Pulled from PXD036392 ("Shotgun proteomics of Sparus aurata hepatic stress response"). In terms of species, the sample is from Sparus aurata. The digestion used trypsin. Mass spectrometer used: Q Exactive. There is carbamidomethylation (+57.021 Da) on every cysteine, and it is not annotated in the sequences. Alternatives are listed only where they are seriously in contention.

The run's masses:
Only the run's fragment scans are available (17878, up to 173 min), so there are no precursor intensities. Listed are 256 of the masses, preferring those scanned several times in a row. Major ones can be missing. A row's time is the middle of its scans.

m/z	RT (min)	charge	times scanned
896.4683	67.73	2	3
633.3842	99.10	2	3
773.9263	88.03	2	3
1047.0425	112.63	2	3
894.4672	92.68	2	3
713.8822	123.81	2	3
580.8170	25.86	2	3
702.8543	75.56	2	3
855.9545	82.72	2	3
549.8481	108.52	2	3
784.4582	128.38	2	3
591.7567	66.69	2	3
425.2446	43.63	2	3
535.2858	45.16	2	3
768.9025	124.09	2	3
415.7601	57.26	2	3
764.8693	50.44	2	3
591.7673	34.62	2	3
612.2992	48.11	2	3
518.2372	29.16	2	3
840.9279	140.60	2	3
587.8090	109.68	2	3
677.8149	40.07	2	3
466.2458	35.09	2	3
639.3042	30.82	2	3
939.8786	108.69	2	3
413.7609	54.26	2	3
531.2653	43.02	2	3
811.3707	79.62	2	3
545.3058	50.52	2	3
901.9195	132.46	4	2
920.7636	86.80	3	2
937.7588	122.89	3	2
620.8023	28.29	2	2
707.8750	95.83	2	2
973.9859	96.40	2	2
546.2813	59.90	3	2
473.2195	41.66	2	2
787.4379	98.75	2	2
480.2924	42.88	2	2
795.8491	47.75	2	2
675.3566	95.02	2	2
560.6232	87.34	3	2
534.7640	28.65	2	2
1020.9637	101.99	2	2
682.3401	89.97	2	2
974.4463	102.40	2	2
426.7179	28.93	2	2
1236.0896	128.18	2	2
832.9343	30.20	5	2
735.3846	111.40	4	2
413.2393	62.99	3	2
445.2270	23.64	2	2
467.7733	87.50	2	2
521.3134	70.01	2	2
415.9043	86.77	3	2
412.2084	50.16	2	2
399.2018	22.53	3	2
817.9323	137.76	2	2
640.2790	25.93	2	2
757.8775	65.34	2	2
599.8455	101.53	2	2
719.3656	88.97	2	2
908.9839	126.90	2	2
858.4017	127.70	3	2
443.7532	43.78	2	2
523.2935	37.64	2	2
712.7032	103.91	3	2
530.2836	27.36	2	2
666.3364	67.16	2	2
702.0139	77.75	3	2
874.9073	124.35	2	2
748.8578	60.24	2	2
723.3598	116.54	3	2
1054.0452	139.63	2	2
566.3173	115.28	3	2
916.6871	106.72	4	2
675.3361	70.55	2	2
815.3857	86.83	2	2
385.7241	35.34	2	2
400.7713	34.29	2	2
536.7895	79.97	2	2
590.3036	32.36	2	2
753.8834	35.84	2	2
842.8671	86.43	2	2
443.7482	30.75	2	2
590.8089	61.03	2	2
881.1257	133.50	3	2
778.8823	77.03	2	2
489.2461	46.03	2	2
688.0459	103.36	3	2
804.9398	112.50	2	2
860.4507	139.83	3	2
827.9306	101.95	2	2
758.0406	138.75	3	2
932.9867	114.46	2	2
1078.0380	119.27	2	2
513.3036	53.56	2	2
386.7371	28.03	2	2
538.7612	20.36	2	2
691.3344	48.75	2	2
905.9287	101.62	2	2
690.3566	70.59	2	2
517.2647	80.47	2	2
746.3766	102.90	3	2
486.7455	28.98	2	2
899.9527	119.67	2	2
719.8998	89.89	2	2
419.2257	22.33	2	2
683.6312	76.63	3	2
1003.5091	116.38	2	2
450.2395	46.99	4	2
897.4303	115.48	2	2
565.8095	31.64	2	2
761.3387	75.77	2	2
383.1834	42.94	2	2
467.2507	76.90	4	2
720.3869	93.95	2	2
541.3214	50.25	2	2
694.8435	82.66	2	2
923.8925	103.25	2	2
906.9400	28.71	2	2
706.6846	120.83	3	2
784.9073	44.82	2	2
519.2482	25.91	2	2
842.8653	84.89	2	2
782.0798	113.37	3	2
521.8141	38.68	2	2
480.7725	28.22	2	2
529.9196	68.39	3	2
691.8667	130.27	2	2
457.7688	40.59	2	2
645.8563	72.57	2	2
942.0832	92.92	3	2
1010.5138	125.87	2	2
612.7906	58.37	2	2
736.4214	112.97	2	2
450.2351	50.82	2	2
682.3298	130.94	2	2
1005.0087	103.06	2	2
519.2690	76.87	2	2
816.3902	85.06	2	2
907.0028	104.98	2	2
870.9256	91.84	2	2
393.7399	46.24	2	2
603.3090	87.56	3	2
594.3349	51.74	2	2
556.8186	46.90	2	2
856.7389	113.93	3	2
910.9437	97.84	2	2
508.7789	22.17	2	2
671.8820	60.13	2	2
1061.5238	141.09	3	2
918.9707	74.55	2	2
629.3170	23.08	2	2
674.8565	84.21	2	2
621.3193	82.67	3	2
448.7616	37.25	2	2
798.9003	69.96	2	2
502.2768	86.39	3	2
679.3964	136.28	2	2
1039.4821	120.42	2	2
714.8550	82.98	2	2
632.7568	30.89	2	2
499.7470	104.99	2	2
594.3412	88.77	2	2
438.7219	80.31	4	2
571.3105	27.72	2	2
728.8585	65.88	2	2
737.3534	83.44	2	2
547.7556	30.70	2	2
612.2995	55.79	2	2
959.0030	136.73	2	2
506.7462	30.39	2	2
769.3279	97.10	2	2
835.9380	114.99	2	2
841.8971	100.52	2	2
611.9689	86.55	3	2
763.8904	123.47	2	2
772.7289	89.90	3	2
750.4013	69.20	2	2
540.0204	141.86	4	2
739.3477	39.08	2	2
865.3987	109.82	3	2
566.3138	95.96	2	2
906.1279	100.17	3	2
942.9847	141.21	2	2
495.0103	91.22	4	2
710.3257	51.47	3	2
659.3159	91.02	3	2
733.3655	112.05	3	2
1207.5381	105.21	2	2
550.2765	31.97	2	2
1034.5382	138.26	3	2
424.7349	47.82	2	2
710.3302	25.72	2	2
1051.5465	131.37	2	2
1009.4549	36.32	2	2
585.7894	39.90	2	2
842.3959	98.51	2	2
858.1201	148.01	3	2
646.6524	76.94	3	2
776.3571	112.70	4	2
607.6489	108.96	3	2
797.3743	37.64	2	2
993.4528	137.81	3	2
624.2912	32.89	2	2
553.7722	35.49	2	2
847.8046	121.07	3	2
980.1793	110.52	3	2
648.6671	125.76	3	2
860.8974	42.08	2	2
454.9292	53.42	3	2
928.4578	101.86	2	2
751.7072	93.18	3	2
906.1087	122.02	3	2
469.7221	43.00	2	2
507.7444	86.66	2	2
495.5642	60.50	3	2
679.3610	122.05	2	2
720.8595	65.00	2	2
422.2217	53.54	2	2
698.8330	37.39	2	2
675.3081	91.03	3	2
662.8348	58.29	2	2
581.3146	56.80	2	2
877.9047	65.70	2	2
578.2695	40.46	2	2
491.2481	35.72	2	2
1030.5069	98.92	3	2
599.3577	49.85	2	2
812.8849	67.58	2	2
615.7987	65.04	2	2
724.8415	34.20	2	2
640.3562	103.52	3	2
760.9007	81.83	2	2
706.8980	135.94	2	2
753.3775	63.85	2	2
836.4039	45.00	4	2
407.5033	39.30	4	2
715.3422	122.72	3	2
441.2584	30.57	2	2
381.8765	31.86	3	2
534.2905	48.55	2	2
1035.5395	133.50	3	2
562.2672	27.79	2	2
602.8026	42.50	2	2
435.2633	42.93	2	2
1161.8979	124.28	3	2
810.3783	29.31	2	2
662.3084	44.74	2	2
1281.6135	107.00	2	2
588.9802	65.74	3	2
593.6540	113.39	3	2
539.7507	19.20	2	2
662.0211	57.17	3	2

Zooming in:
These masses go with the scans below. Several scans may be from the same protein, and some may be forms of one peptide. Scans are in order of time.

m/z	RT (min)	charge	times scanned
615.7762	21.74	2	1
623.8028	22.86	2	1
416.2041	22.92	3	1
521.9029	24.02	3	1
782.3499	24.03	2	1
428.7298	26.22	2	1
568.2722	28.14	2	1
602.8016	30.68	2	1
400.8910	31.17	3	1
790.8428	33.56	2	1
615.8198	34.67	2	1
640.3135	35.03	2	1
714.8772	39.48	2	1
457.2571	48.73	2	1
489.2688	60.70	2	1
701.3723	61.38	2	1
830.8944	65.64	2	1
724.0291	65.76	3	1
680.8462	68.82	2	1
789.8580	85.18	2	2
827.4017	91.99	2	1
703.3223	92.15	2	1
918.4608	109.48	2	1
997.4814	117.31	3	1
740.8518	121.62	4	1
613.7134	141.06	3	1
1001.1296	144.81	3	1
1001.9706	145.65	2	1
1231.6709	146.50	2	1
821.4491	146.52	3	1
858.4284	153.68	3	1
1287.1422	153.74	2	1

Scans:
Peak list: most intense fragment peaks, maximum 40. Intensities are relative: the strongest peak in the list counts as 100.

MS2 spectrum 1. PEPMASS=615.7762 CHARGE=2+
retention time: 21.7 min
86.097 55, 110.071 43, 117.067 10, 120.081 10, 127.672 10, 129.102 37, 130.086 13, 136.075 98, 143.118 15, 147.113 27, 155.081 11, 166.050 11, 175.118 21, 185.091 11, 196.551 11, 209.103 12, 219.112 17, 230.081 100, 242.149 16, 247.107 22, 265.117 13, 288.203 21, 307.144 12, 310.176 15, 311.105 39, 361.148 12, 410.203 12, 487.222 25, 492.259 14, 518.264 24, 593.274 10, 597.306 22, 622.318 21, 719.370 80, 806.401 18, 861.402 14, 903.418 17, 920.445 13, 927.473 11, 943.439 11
What each peak is: 147.113 [y(1)+], 310.176 [y(2)+], 622.318 [y(5)+], 719.370 [y(6)+], 806.401 [y(7)+], 920.445 [y(8)+], 311.105 [b(2)+], 129.102 [y(1)-H2O+], 130.086 [y(1)-NH3+], 903.418 [y(8)-NH3+], 247.107 [b(2)-CH4SO+], 361.148 [b(3)-CH4SO+], 410.203 [internal PPSQ], 136.075 [imm(Y)]
Proposed peptide: YM[+15.9949]NSPPSQYK - very high

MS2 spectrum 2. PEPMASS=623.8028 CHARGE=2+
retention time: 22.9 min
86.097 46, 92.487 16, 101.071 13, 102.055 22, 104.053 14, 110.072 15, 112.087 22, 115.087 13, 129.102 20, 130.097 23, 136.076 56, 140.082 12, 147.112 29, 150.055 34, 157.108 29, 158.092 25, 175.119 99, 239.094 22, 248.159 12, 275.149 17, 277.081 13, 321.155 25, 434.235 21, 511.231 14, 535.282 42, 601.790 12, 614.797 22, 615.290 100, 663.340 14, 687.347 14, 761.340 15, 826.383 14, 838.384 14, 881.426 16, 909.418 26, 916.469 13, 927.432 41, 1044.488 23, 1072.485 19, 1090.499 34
What each peak is: 175.119 [y(1)+], 826.383 [y(7)+], 927.432 [y(8)+], 1090.499 [y(9)+], 838.384 [b(7)+], 909.418 [b(8)+], 1072.485 [b(9)+], 157.108 [y(1)-H2O+], 158.092 [y(1)-NH3+], 321.155 [y(2)-NH3+], 881.426 [a(8)+], 1044.488 [a(9)+], 614.797 [parent-H2O++], 615.290 [parent-NH3++], 101.071 [imm(Q)], 104.053 [imm(M)], 112.087 [imm(R-NH3)], 136.076 [imm(Y)]
Proposed peptide: RYTGTMQAYR - very high

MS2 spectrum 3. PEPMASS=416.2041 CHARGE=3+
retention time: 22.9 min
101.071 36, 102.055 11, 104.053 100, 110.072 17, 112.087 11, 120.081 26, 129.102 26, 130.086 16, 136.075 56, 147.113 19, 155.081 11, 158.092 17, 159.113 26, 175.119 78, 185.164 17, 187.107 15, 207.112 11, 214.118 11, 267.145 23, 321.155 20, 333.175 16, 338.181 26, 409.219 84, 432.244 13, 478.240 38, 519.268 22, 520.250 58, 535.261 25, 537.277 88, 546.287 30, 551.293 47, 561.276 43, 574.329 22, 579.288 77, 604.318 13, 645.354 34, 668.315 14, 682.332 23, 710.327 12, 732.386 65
What each peak is: 175.119 [y(1)+], 338.181 [y(2)+], 409.219 [y(3)+], 537.277 [y(4)+], 668.315 [y(5)+], 478.240 [b(4)+], 579.288 [b(5)+], 710.327 [b(6)+], 158.092 [y(1)-NH3+], 321.155 [y(2)-NH3+], 519.268 [y(4)-H2O+], 520.250 [y(4)-NH3+], 561.276 [b(5)-H2O+], 551.293 [a(5)+], 682.332 [a(6)+], 101.071 [imm(Q)], 104.053 [imm(M)], 112.087 [imm(R-NH3)], 136.075 [imm(Y)]
Proposed peptide: RYTGTMQAYR - very high

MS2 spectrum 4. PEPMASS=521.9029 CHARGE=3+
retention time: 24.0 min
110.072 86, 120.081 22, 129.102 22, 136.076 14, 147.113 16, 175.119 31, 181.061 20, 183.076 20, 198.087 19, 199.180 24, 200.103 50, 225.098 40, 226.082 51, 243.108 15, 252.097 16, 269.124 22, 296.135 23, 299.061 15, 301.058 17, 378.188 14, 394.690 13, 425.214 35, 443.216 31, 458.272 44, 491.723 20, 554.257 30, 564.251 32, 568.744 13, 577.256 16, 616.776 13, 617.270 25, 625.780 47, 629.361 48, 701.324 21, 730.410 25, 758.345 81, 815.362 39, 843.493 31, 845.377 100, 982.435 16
What each peak is: 175.119 [y(1)+], 425.214 [y(3)+], 554.257 [y(4)+], 701.324 [y(5)+], 758.345 [y(6)+], 845.377 [y(7)+], 982.435 [y(8)+], 491.723 [y(8)++], 577.256 [y(10)++], 625.780 [y(11)++], 243.108 [b(2)+], 568.744 [y(10)-NH3++], 616.776 [y(11)-H2O++], 617.270 [y(11)-NH3++], 225.098 [b(2)-H2O+], 226.082 [b(2)-NH3+], 296.135 [b(3)-H2O+], 564.251 [b(6)-H2O+], 269.124 [internal PGN], 110.072 [imm(H)], 120.081 [imm(F)], 136.076 [imm(Y)]
Proposed peptide: QNAPGNHSGFEYSR - very high

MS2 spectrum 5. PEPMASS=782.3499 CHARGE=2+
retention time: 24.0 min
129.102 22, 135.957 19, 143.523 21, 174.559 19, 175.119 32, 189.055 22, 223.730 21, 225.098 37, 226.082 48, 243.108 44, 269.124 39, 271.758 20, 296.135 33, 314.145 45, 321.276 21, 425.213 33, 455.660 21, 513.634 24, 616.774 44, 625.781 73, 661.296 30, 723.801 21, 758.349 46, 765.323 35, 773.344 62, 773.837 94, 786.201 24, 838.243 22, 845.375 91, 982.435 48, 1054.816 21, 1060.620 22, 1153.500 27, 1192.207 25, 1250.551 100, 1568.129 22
Same neutral mass as scan 4, at another charge and at about the same time. Recurring here: that scan's b(2)+, y(1)+, y(3)+, y(6)+, y(7)+, y(8)+ and y(11)++.
What each peak is: 175.119 [y(1)+], 425.213 [y(3)+], 758.349 [y(6)+], 845.375 [y(7)+], 982.435 [y(8)+], 1153.500 [y(10)+], 1250.551 [y(11)+], 625.781 [y(11)++], 661.296 [y(12)++], 243.108 [b(2)+], 314.145 [b(3)+], 616.774 [y(11)-H2O++], 225.098 [b(2)-H2O+], 226.082 [b(2)-NH3+], 296.135 [b(3)-H2O+], 773.344 [parent-H2O++], 773.837 [parent-NH3++], 269.124 [internal PGN]
Proposed peptide: QNAPGNHSGFEYSR - very high

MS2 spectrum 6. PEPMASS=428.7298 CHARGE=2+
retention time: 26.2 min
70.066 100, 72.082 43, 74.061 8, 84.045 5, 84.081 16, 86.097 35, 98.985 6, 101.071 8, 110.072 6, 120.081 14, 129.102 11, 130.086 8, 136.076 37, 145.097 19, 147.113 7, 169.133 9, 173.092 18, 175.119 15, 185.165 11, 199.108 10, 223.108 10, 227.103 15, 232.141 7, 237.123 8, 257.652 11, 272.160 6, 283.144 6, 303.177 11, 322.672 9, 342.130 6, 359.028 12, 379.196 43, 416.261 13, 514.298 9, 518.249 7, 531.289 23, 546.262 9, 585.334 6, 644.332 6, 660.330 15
What each peak is: 175.119 [y(1)+], 232.141 [y(2)+], 303.177 [y(3)+], 416.261 [y(4)+], 531.289 [y(5)+], 660.330 [y(6)+], 379.196 [y(7)++], 169.133 [a(2)+], 199.108 [internal PE-CO], 227.103 [internal PE], 342.130 [internal PED], 70.066 [imm(P)], 72.082 [imm(V)], 84.045 [imm(E-H2O)], 86.097 [imm(L/I)]
Proposed peptide: VPEDLAGR - very high

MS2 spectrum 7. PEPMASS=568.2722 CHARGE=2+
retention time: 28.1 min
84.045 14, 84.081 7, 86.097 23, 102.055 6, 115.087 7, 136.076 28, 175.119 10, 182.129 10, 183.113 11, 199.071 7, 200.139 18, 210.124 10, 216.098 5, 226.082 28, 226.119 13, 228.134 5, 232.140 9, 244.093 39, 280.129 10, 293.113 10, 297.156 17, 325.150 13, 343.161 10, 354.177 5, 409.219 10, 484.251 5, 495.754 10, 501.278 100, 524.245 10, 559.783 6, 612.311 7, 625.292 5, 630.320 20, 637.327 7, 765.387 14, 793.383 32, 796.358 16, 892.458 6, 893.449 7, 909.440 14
What each peak is: 175.119 [y(1)+], 232.140 [y(2)+], 501.278 [y(5)+], 630.320 [y(6)+], 793.383 [y(7)+], 892.458 [y(8)+], 244.093 [b(2)+], 343.161 [b(3)+], 484.251 [y(5)-NH3+], 612.311 [y(6)-H2O+], 226.082 [b(2)-H2O+], 325.150 [b(3)-H2O+], 102.055 [a(1)+], 216.098 [a(2)+], 293.113 [internal YE], 84.045 [imm(E-H2O)], 136.076 [imm(Y)]
Proposed peptide: ENVYEPATGR - very high
Apparently also in the isolation window: QVIGNTYEGR, 2+, precursor 568.79. Ions: 228.134 [b(2)+], 524.245 [y(4)+], 625.292 [y(5)+], 796.358 [y(7)+], 909.440 [y(8)+]

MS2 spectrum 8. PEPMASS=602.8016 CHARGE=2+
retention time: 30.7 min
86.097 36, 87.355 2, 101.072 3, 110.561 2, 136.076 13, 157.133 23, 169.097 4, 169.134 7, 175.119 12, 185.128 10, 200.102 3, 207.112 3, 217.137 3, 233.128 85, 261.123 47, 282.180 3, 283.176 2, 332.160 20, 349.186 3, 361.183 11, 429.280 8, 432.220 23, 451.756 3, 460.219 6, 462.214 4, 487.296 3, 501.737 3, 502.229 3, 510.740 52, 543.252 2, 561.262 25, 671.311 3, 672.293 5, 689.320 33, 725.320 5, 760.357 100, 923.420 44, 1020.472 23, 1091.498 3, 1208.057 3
What each peak is: 175.119 [y(1)+], 361.183 [y(3)+], 432.220 [y(4)+], 561.262 [y(5)+], 689.320 [y(6)+], 760.357 [y(7)+], 923.420 [y(8)+], 462.214 [y(8)++], 1020.472 [y(9)+], 510.740 [y(9)++], 185.128 [b(2)+], 282.180 [b(3)+], 543.252 [y(5)-H2O+], 671.311 [y(6)-H2O+], 672.293 [y(6)-NH3+], 501.737 [y(9)-H2O++], 502.229 [y(9)-NH3++], 157.133 [a(2)+], 169.097 [internal AP], 200.102 [internal AQ], 233.128 [internal PY-CO], 261.123 [internal PY], 332.160 [internal APY], 460.219 [internal PYAQ], 86.097 [imm(L/I)], 101.072 [imm(Q)], 136.076 [imm(Y)]
Proposed peptide: LAPYAQEAGER - very high

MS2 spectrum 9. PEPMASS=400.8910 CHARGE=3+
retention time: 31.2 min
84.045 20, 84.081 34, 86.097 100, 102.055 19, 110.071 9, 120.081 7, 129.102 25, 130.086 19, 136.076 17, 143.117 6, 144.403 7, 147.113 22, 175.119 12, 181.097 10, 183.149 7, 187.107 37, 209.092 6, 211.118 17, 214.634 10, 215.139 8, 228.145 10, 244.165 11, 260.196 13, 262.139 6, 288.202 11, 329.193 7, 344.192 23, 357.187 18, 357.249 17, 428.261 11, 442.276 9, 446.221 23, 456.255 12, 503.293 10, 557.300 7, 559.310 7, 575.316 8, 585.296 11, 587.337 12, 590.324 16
What each peak is: 147.113 [y(1)+], 260.196 [y(2)+], 244.165 [y(4)++], 228.145 [b(2)+], 357.187 [b(3)+], 456.255 [b(4)+], 585.296 [b(5)+], 129.102 [y(1)-H2O+], 130.086 [y(1)-NH3+], 211.118 [b(2)-NH3+], 329.193 [a(3)+], 428.261 [a(4)+], 557.300 [a(5)+], 84.045 [imm(E-H2O)], 84.081 [imm(K-NH3)], 86.097 [imm(L/I)], 102.055 [imm(E)]
Proposed peptide: AREVEENLLK - very high

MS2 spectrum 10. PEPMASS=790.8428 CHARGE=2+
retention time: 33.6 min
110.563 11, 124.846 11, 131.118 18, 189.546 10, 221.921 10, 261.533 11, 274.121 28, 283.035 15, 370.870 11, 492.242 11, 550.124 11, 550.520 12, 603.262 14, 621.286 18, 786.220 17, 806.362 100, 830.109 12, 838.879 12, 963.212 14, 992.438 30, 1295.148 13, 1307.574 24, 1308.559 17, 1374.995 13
What each peak is: 492.242 [y(4)+], 621.286 [y(5)+], 806.362 [y(7)+], 992.438 [y(8)+], 1307.574 [y(11)+], 274.121 [b(2)+]
Proposed peptide: ICNSNWGQEESTR - high

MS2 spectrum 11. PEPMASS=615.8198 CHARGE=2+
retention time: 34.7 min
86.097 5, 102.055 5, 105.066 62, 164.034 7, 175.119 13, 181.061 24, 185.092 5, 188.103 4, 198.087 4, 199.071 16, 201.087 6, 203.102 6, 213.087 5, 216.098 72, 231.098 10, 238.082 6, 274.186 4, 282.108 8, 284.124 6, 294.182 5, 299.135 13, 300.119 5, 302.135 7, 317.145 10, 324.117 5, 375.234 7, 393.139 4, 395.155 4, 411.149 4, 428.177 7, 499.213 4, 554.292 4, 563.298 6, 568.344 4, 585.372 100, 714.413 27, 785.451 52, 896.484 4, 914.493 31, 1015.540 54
What each peak is: no ion series assigned
Proposed peptide: unidentified

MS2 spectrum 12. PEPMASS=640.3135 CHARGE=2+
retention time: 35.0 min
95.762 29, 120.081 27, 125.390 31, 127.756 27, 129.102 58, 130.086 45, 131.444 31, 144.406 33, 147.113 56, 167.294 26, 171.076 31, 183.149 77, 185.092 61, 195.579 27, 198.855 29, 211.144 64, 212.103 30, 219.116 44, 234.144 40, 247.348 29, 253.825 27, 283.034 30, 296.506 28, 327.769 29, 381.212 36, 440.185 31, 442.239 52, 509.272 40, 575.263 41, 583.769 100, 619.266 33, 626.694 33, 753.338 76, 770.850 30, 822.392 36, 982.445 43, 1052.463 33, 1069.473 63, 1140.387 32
What each peak is: 147.113 [y(1)+], 234.144 [y(2)+], 381.212 [y(3)+], 509.272 [y(4)+], 753.338 [y(6)+], 982.445 [y(8)+], 1069.473 [y(9)+], 583.769 [y(10)++], 211.144 [b(2)+], 129.102 [y(1)-H2O+], 130.086 [y(1)-NH3+], 1052.463 [y(9)-NH3+], 575.263 [y(10)-NH3++], 183.149 [a(2)+], 185.092 [internal PS], 120.081 [imm(F)]
Proposed peptide: LPSTQEDQFSK - very high

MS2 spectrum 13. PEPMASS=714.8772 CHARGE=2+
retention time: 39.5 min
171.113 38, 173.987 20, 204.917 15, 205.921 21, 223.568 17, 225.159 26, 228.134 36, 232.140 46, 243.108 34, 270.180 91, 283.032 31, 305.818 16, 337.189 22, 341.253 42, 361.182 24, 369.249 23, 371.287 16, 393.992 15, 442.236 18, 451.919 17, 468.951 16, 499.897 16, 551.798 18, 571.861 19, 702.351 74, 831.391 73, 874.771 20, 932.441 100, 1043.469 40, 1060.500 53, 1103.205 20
What each peak is: 232.140 [y(2)+], 361.182 [y(3)+], 702.351 [y(7)+], 831.391 [y(8)+], 932.441 [y(9)+], 1060.500 [y(10)+], 171.113 [b(2)+], 270.180 [b(3)+], 369.249 [b(4)+], 442.236 [y(4)-H2O+], 1043.469 [y(10)-NH3+], 341.253 [a(4)+], 228.134 [internal VQ], 243.108 [internal GGQ]
Proposed peptide: LGVVQTEGGQVEGR - very high

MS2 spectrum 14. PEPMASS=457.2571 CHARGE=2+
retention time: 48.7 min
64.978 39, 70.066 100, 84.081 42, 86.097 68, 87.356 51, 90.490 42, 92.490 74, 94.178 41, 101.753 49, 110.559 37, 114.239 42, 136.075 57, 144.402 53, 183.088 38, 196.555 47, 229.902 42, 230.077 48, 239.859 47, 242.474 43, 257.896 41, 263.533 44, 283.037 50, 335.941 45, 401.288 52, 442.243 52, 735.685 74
What each peak is: 401.288 [y(3)+], 230.077 [b(2)+], 70.066 [imm(P)], 86.097 [imm(L/I)]
Proposed peptide: DNPSVLIR - high

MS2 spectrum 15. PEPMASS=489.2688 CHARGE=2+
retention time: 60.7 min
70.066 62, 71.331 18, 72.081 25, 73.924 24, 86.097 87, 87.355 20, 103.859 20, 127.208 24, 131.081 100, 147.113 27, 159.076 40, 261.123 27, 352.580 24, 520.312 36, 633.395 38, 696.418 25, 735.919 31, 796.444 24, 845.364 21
What each peak is: 147.113 [y(1)+], 520.312 [y(4)+], 633.395 [y(5)+], 159.076 [b(2)+], 131.081 [a(2)+], 261.123 [internal PY], 70.066 [imm(P)], 86.097 [imm(L/I)]
Proposed peptide: SAGELPYLK - moderate

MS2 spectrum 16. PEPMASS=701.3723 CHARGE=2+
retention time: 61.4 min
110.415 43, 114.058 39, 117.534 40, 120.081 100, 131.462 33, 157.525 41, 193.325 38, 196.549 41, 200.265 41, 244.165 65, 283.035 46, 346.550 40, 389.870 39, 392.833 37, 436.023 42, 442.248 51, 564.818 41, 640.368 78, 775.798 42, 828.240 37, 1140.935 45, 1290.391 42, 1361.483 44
What each peak is: 244.165 [y(2)+], 640.368 [y(6)+], 120.081 [imm(F)]
Proposed peptide: LSFSQQAPAEVPK - low

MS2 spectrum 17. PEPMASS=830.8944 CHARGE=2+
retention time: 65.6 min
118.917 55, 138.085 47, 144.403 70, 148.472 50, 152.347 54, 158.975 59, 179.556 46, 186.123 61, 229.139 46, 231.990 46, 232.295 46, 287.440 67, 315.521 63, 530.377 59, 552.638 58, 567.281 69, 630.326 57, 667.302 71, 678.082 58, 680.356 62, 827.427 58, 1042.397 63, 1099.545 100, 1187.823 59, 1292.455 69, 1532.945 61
What each peak is: 567.281 [y(4)+], 680.356 [y(5)+], 827.427 [y(6)+], 1099.545 [y(9)+]
Proposed peptide: GGSTGTTGSQFLEQYK - high

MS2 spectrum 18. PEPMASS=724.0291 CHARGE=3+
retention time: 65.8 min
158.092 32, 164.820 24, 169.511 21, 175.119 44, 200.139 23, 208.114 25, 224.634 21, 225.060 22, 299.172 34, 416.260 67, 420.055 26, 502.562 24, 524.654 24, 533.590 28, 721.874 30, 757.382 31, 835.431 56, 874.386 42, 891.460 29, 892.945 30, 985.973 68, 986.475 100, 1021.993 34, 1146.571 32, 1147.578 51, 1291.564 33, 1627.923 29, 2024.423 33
What each peak is: 175.119 [y(1)+], 416.260 [y(4)+], 757.382 [y(7)+], 835.431 [y(15)++], 892.945 [y(16)++], 985.973 [y(18)++], 200.139 [b(2)+], 158.092 [y(1)-NH3+], 986.475 [y(18)++ isotope]
Proposed peptide: KADADLDNSVERVPEDLAGR - high

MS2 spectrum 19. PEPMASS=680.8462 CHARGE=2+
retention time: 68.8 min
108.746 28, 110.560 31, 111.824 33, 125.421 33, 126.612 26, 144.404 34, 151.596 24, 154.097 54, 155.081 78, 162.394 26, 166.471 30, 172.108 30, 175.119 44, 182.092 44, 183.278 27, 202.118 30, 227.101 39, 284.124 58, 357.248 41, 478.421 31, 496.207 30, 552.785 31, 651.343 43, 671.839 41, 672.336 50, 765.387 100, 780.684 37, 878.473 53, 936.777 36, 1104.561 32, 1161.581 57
What each peak is: 175.119 [y(1)+], 651.343 [y(5)+], 765.387 [y(6)+], 878.473 [y(7)+], 1104.561 [y(9)+], 552.785 [y(9)++], 1161.581 [y(10)+], 182.092 [b(2)-H2O+], 172.108 [a(2)+], 671.839 [parent-H2O++], 672.336 [parent-NH3++], 155.081 [internal GP], 227.101 [internal PE], 284.124 [internal GPE]
Proposed peptide: QAGPELNTFVER - very high

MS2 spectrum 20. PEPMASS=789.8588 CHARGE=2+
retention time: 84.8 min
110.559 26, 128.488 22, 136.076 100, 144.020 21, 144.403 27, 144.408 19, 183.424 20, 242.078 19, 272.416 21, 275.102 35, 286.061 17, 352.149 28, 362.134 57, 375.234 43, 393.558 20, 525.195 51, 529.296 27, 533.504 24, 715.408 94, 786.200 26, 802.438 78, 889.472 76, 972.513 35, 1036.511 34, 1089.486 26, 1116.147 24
What each peak is: 375.234 [y(3)+], 715.408 [y(7)+], 802.438 [y(8)+], 889.472 [y(9)+], 1036.511 [y(10)+], 972.513 [y(10)-CH4SO+], 275.102 [b(2)-H2O+], 362.134 [b(3)-H2O+], 525.195 [b(4)-H2O+], 352.149 [a(3)+], 136.076 [imm(Y)]
Proposed peptide: [+42.0106]-SYSYM[+15.9949]SSGPSVISR - high

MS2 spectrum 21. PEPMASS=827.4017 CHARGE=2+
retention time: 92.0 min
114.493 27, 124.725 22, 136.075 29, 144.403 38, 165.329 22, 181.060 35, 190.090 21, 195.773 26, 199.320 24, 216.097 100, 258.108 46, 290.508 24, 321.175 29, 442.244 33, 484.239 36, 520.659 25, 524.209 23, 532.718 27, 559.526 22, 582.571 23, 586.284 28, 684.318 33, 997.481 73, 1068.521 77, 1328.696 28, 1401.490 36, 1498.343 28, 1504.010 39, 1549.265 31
What each peak is: 321.175 [y(3)+], 484.239 [y(4)+], 684.318 [y(6)+], 997.481 [y(9)+], 1068.521 [y(10)+], 216.097 [b(2)+], 586.284 [b(5)+], 258.108 [internal QE], 136.075 [imm(Y)]
Proposed peptide: SQEQLAAELAEYSSK - high

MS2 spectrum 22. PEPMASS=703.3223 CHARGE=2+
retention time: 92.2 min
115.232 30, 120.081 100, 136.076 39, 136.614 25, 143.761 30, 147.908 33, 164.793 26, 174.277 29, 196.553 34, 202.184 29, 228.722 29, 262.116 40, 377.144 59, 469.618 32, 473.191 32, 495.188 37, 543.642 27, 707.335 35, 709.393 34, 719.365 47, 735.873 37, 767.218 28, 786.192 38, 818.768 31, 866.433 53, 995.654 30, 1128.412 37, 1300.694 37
What each peak is: 719.365 [y(6)+], 866.433 [y(7)+], 262.116 [b(2)+], 377.144 [b(3)+], 120.081 [imm(F)], 136.076 [imm(Y)]
Proposed peptide: FNDYFTDLNTR - high

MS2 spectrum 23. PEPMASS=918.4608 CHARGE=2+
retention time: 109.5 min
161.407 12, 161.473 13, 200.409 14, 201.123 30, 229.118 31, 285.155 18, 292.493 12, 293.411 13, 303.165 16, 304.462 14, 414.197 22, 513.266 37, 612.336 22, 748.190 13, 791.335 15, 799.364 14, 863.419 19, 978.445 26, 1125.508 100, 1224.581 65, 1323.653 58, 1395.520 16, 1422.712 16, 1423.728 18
What each peak is: 863.419 [y(8)+], 978.445 [y(9)+], 1125.508 [y(10)+], 1224.581 [y(11)+], 1323.653 [y(12)+], 1422.712 [y(13)+], 229.118 [b(2)+], 414.197 [b(4)+], 513.266 [b(5)+], 612.336 [b(6)+], 201.123 [a(2)+], 285.155 [internal GQV]
Proposed peptide: DLGQVVVFDATNTTAER - high

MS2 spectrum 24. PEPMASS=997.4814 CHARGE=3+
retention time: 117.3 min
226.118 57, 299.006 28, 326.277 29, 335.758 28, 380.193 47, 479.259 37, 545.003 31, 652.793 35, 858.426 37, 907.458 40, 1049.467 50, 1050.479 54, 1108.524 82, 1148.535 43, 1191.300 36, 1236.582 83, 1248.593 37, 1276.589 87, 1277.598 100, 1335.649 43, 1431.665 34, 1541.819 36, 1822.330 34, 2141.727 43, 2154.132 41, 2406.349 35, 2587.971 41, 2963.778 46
What each peak is: 1108.524 [y(10)+], 1236.582 [y(11)+], 1335.649 [y(12)+], 1049.467 [b(9)+], 1148.535 [b(10)+], 1276.589 [b(11)+], 1248.593 [a(11)+], 380.193 [internal QPGP], 479.259 [internal PGPQV], 1050.479 [b(9)+ isotope], 1277.598 [b(11)+ isotope]
Proposed peptide: AFDEFRGPEVQPGPQVQSDADIDAFVR - low

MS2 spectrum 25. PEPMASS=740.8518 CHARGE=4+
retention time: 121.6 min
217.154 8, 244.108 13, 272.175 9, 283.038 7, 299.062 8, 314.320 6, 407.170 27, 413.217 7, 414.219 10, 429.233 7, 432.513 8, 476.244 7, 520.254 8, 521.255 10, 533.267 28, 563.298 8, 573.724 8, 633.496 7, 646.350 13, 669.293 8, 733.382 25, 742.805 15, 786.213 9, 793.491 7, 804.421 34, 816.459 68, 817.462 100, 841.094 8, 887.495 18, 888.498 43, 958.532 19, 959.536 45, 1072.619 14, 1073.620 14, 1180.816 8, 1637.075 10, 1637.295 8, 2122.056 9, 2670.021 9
What each peak is: 476.244 [y(4)+], 533.267 [y(5)+], 646.350 [y(6)+], 733.382 [y(7)+], 804.421 [y(8)+], 742.805 [b(13)++]
Proposed peptide: ASEEAFSEHMDHIILFNNAASLGDVSR - low
Apparently also in the isolation window: YGWLAAPPAFVSAK, 2+, precursor 739.40. Ions: 407.170 [b(3)+], 520.254 [b(4)+], 816.459 [y(8)+], 887.495 [y(9)+], 958.532 [y(10)+]

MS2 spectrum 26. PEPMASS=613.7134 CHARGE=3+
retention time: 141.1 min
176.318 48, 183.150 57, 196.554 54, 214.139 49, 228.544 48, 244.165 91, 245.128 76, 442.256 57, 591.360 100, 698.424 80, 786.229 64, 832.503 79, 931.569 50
What each peak is: 244.165 [y(2)+], 698.424 [y(6)+], 591.360 [b(6)+], 832.503 [b(9)+], 931.569 [b(10)+], 245.128 [internal PF]
Proposed peptide: ALVHGIIAGVPIPFPIPK - high

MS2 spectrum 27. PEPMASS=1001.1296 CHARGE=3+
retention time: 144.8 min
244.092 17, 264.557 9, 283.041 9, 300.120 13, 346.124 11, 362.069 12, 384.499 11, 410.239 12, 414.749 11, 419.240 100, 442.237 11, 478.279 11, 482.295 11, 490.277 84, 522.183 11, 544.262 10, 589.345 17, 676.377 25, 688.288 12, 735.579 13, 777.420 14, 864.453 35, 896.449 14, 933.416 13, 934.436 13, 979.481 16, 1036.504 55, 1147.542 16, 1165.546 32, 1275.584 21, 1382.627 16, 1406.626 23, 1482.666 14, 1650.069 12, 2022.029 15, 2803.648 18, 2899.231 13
What each peak is: 419.240 [y(3)+], 490.277 [y(4)+], 589.345 [y(5)+], 676.377 [y(6)+], 777.420 [y(7)+], 864.453 [y(8)+], 979.481 [y(9)+], 1036.504 [y(10)+], 1165.546 [y(11)+], 1482.666 [y(14)+], 1275.584 [b(12)+], 1406.626 [b(13)+], 1147.542 [y(11)-H2O+], 688.288 [b(7)-H2O+], 244.092 [internal DQ], 346.124 [internal SEE]
Proposed peptide: ALYDGADQVVENMLTSEEGDSTSVAPFR - high

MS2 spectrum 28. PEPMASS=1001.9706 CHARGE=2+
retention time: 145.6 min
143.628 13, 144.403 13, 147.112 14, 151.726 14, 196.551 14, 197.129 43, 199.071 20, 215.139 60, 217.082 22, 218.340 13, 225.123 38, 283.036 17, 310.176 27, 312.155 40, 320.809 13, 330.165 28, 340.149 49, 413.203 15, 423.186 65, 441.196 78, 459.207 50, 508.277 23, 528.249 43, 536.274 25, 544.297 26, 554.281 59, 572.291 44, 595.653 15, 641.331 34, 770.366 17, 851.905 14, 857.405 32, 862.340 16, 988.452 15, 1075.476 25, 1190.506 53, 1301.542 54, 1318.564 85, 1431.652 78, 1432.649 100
What each peak is: 147.112 [y(1)+], 310.176 [y(2)+], 528.249 [y(4)+], 641.331 [y(5)+], 770.366 [y(6)+], 857.405 [y(7)+], 988.452 [y(8)+], 1075.476 [y(9)+], 1190.506 [y(10)+], 1318.564 [y(11)+], 1431.652 [y(12)+], 459.207 [b(4)+], 572.291 [b(5)+], 1301.542 [y(11)-NH3+], 225.123 [b(2)-H2O+], 340.149 [b(3)-H2O+], 441.196 [b(4)-H2O+], 554.281 [b(5)-H2O+], 215.139 [a(2)+], 330.165 [a(3)+], 544.297 [a(5)+], 199.071 [internal DT-H2O], 217.082 [internal DT], 1432.649 [y(12)+ isotope]
Proposed peptide: ELDTLIQDSMSELSMYK - very high

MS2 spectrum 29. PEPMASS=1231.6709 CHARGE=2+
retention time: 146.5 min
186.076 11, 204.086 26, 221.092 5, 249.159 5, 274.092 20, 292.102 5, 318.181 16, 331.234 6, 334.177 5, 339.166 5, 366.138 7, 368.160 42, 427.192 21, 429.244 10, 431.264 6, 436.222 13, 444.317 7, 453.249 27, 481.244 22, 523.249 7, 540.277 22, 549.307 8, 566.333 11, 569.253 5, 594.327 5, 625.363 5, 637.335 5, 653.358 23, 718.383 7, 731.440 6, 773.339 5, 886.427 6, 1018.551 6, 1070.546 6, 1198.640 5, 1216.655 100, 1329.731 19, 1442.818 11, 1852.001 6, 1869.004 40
What each peak is: 331.234 [y(3)+], 444.317 [y(4)+], 731.440 [y(6)+], 1018.551 [y(9)+], 1216.655 [y(11)+], 1329.731 [y(12)+], 1442.818 [y(13)+], 1869.004 [y(17)+], 221.092 [b(2)+], 368.160 [b(3)+], 481.244 [b(4)+], 594.327 [b(5)+], 1198.640 [y(11)-H2O+], 453.249 [a(4)+], 566.333 [a(5)+], 318.181 [internal GFI], 427.192 [internal PSNQ], 431.264 [internal GFIL], 540.277 [internal PSNQI], 653.358 [internal PSNQII]
Proposed peptide: YGFILPSNQIIPTASETWLALK - very high

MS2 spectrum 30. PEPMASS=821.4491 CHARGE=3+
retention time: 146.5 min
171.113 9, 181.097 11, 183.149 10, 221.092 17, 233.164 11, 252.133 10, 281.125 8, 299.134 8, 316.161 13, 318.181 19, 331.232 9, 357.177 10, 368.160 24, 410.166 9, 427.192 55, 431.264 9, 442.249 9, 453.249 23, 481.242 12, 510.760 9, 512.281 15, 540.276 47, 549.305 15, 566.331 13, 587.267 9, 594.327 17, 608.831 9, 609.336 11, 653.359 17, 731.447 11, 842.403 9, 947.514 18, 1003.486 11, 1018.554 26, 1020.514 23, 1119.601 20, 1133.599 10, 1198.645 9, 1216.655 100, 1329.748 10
The same neutral mass as scan 29, at another charge and at about the same time. The peaks in common include scan 29's b(3)+, b(4)+, b(5)+, y(3)+, y(6)+, y(9)+, y(11)+ and y(12)+.
What each peak is: 331.232 [y(3)+], 731.447 [y(6)+], 947.514 [y(8)+], 1018.554 [y(9)+], 1119.601 [y(10)+], 1216.655 [y(11)+], 608.831 [y(11)++], 1329.748 [y(12)+], 221.092 [b(2)+], 368.160 [b(3)+], 481.242 [b(4)+], 594.327 [b(5)+], 1020.514 [b(9)+], 1133.599 [b(10)+], 1198.645 [y(11)-H2O+], 1003.486 [b(9)-NH3+], 453.249 [a(4)+], 566.331 [a(5)+], 281.125 [internal PSN-H2O], 299.134 [internal PSN], 318.181 [internal GFI], 357.177 [internal PTAS], 427.192 [internal PSNQ], 431.264 [internal GFIL], 540.276 [internal PSNQI], 587.267 [internal PTASET], 653.359 [internal PSNQII], 609.336 [y(11)++ isotope]
Proposed peptide: YGFILPSNQIIPTASETWLALK - very high

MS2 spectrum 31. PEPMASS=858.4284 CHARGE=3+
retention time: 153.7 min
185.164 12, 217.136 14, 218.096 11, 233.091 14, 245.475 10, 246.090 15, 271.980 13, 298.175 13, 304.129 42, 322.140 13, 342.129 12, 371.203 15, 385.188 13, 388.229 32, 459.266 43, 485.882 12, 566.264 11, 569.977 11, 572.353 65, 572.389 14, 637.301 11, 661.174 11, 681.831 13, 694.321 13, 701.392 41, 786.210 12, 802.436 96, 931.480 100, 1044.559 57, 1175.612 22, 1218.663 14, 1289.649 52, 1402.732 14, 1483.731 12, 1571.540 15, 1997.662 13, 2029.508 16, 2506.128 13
What each peak is: 388.229 [y(3)+], 459.266 [y(4)+], 572.353 [y(5)+], 701.392 [y(6)+], 802.436 [y(7)+], 931.480 [y(8)+], 1044.559 [y(9)+], 1175.612 [y(10)+], 1289.649 [y(11)+], 1402.732 [y(12)+], 322.140 [b(3)+], 566.264 [b(5)+], 637.301 [b(6)+], 694.321 [b(7)+], 371.203 [y(3)-NH3+], 233.091 [b(2)-H2O+], 304.129 [b(3)-H2O+], 218.096 [internal NM-CO], 246.090 [internal NM]
Proposed peptide: YSAMLAGFQTTINMLETELANVR - very high

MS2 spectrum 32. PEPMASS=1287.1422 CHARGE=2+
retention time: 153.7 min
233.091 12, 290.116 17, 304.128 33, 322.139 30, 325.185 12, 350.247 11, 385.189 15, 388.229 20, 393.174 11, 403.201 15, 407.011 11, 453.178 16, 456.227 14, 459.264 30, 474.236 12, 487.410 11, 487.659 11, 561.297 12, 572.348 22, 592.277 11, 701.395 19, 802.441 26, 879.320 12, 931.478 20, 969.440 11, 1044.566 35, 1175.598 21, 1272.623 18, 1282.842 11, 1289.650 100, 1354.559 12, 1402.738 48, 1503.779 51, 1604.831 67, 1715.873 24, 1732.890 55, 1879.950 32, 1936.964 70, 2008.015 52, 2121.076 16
Same neutral mass as scan 31, at another charge and at about the same time. Recurring here: scan 31's y(5)+, y(6)+, y(7)+, y(8)+, y(9)+, y(10)+, y(11)+ and y(12)+.
What each peak is: 388.229 [y(3)+], 459.264 [y(4)+], 572.348 [y(5)+], 701.395 [y(6)+], 802.441 [y(7)+], 931.478 [y(8)+], 1044.566 [y(9)+], 1175.598 [y(10)+], 1289.650 [y(11)+], 1402.738 [y(12)+], 1503.779 [y(13)+], 1604.831 [y(14)+], 1732.890 [y(15)+], 1879.950 [y(16)+], 1936.964 [y(17)+], 2008.015 [y(18)+], 2121.076 [y(19)+], 322.139 [b(3)+], 453.178 [b(4)+], 969.440 [b(9)+], 1272.623 [y(11)-NH3+], 1715.873 [y(15)-NH3+], 233.091 [b(2)-H2O+], 304.128 [b(3)-H2O+], 290.116 [internal SAM], 403.201 [internal SAML]
Proposed peptide: YSAMLAGFQTTINMLETELANVR - very high

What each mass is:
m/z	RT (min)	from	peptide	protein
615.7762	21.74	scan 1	YM[+15.9949]NSPPSQYK	UCP1
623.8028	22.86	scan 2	RYTGTMQAYR	UCP1
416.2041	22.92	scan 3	RYTGTMQAYR	UCP1
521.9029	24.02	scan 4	QNAPGNHSGFEYSR	CTH
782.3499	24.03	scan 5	QNAPGNHSGFEYSR	CTH
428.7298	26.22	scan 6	VPEDLAGR	Soluble scavenger receptor cysteine-rich domain-containing protein SSC5D (A0A671VY82)
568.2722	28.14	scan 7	ENVYEPATGR	aldh9a1b
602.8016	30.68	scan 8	LAPYAQEAGER	Apolipoprotein Ea (A0A671Z2J6)
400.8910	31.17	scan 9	AREVEENLLK	EZR
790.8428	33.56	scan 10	ICNSNWGQEESTR	a variant or close relative of Soluble scavenger receptor cysteine-rich domain-containing protein SSC5D (A0A671VY82)
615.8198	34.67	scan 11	unknown	-
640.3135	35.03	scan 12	LPSTQEDQFSK	stbd1
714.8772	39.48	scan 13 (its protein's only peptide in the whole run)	LGVVQTEGGQVEGR	CEL (rests on one peptide)
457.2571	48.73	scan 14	DNPSVLIR	UCP1
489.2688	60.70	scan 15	SAGELPYLK (uncertain)	6-phosphofructo-2-kinase/fructose-2,6-bisphosphatase-like (A0A671YZF2), if the peptide is right
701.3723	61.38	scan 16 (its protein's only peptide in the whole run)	LSFSQQAPAEVPK (uncertain)	RANBP2, if the peptide is right (rests on one peptide)
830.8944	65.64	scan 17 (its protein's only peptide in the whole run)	GGSTGTTGSQFLEQYK	UBAP2L (rests on one peptide)
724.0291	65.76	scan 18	KADADLDNSVERVPEDLAGR	Soluble scavenger receptor cysteine-rich domain-containing protein SSC5D (A0A671VY82)
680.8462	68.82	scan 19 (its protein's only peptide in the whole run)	QAGPELNTFVER	fundc1 (rests on one peptide)
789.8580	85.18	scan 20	[+42.0106]-SYSYM[+15.9949]SSGPSVISR	krt94 (or a close relative)
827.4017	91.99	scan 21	SQEQLAAELAEYSSK	EZR
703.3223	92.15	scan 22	FNDYFTDLNTR	Apolipoprotein Ea (A0A671Z2J6)
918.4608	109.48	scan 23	DLGQVVVFDATNTTAER	6-phosphofructo-2-kinase/fructose-2,6-bisphosphatase-like (A0A671YZF2)
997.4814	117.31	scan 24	AFDEFRGPEVQPGPQVQSDADIDAFVR (uncertain)	CHDH, if the peptide is right
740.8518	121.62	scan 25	ASEEAFSEHMDHIILFNNAASLGDVSR (uncertain)	SPR, if the peptide is right
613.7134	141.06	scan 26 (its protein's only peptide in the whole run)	ALVHGIIAGVPIPFPIPK	NPC2 (rests on one peptide)
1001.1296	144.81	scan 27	ALYDGADQVVENMLTSEEGDSTSVAPFR	stbd1
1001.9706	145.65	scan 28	ELDTLIQDSMSELSMYK	Apolipoprotein Ea (A0A671Z2J6)
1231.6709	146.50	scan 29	YGFILPSNQIIPTASETWLALK	CPA2
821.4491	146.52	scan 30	YGFILPSNQIIPTASETWLALK	CPA2
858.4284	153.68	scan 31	YSAMLAGFQTTINMLETELANVR	krt94 (or a close relative)
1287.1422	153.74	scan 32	YSAMLAGFQTTINMLETELANVR	krt94 (or a close relative)

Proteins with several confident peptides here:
- Scans 1, 2, 3 and 14: 3 peptides of Dicarboxylate carrier UCP2 (UCP1, A0A671VW90). These scans cover residues 108-115, 152-161 and 239-248 of its 306 residues.
- Scans 6, 10 and 18: 3 peptides of Soluble scavenger receptor cysteine-rich domain-containing protein SSC5D (LOC115573554, A0A671VY82) or of its close relatives.
- Scans 8, 22 and 28: 3 peptides of Apolipoprotein Ea (A0A671Z2J6). These scans cover residues 36-46, 62-78 and 85-95 of its 246 residues.
- Scans 9 and 21: 2 peptides of Ezrin a (EZR, A0A671WU50). These scans cover residues 447-461 and 483-492 of its 614 residues.
- Scans 12 and 27: 2 peptides of Starch-binding domain-containing protein 1 (stbd1, A0A671W389). These scans cover residues 438-465 and 553-563 of its 1215 residues.
- Scans 20, 31 and 32: 2 peptides of Keratin 15 (krt94, A0A671TYG4). These scans cover residues 2-15 and 337-359 of its 416 residues.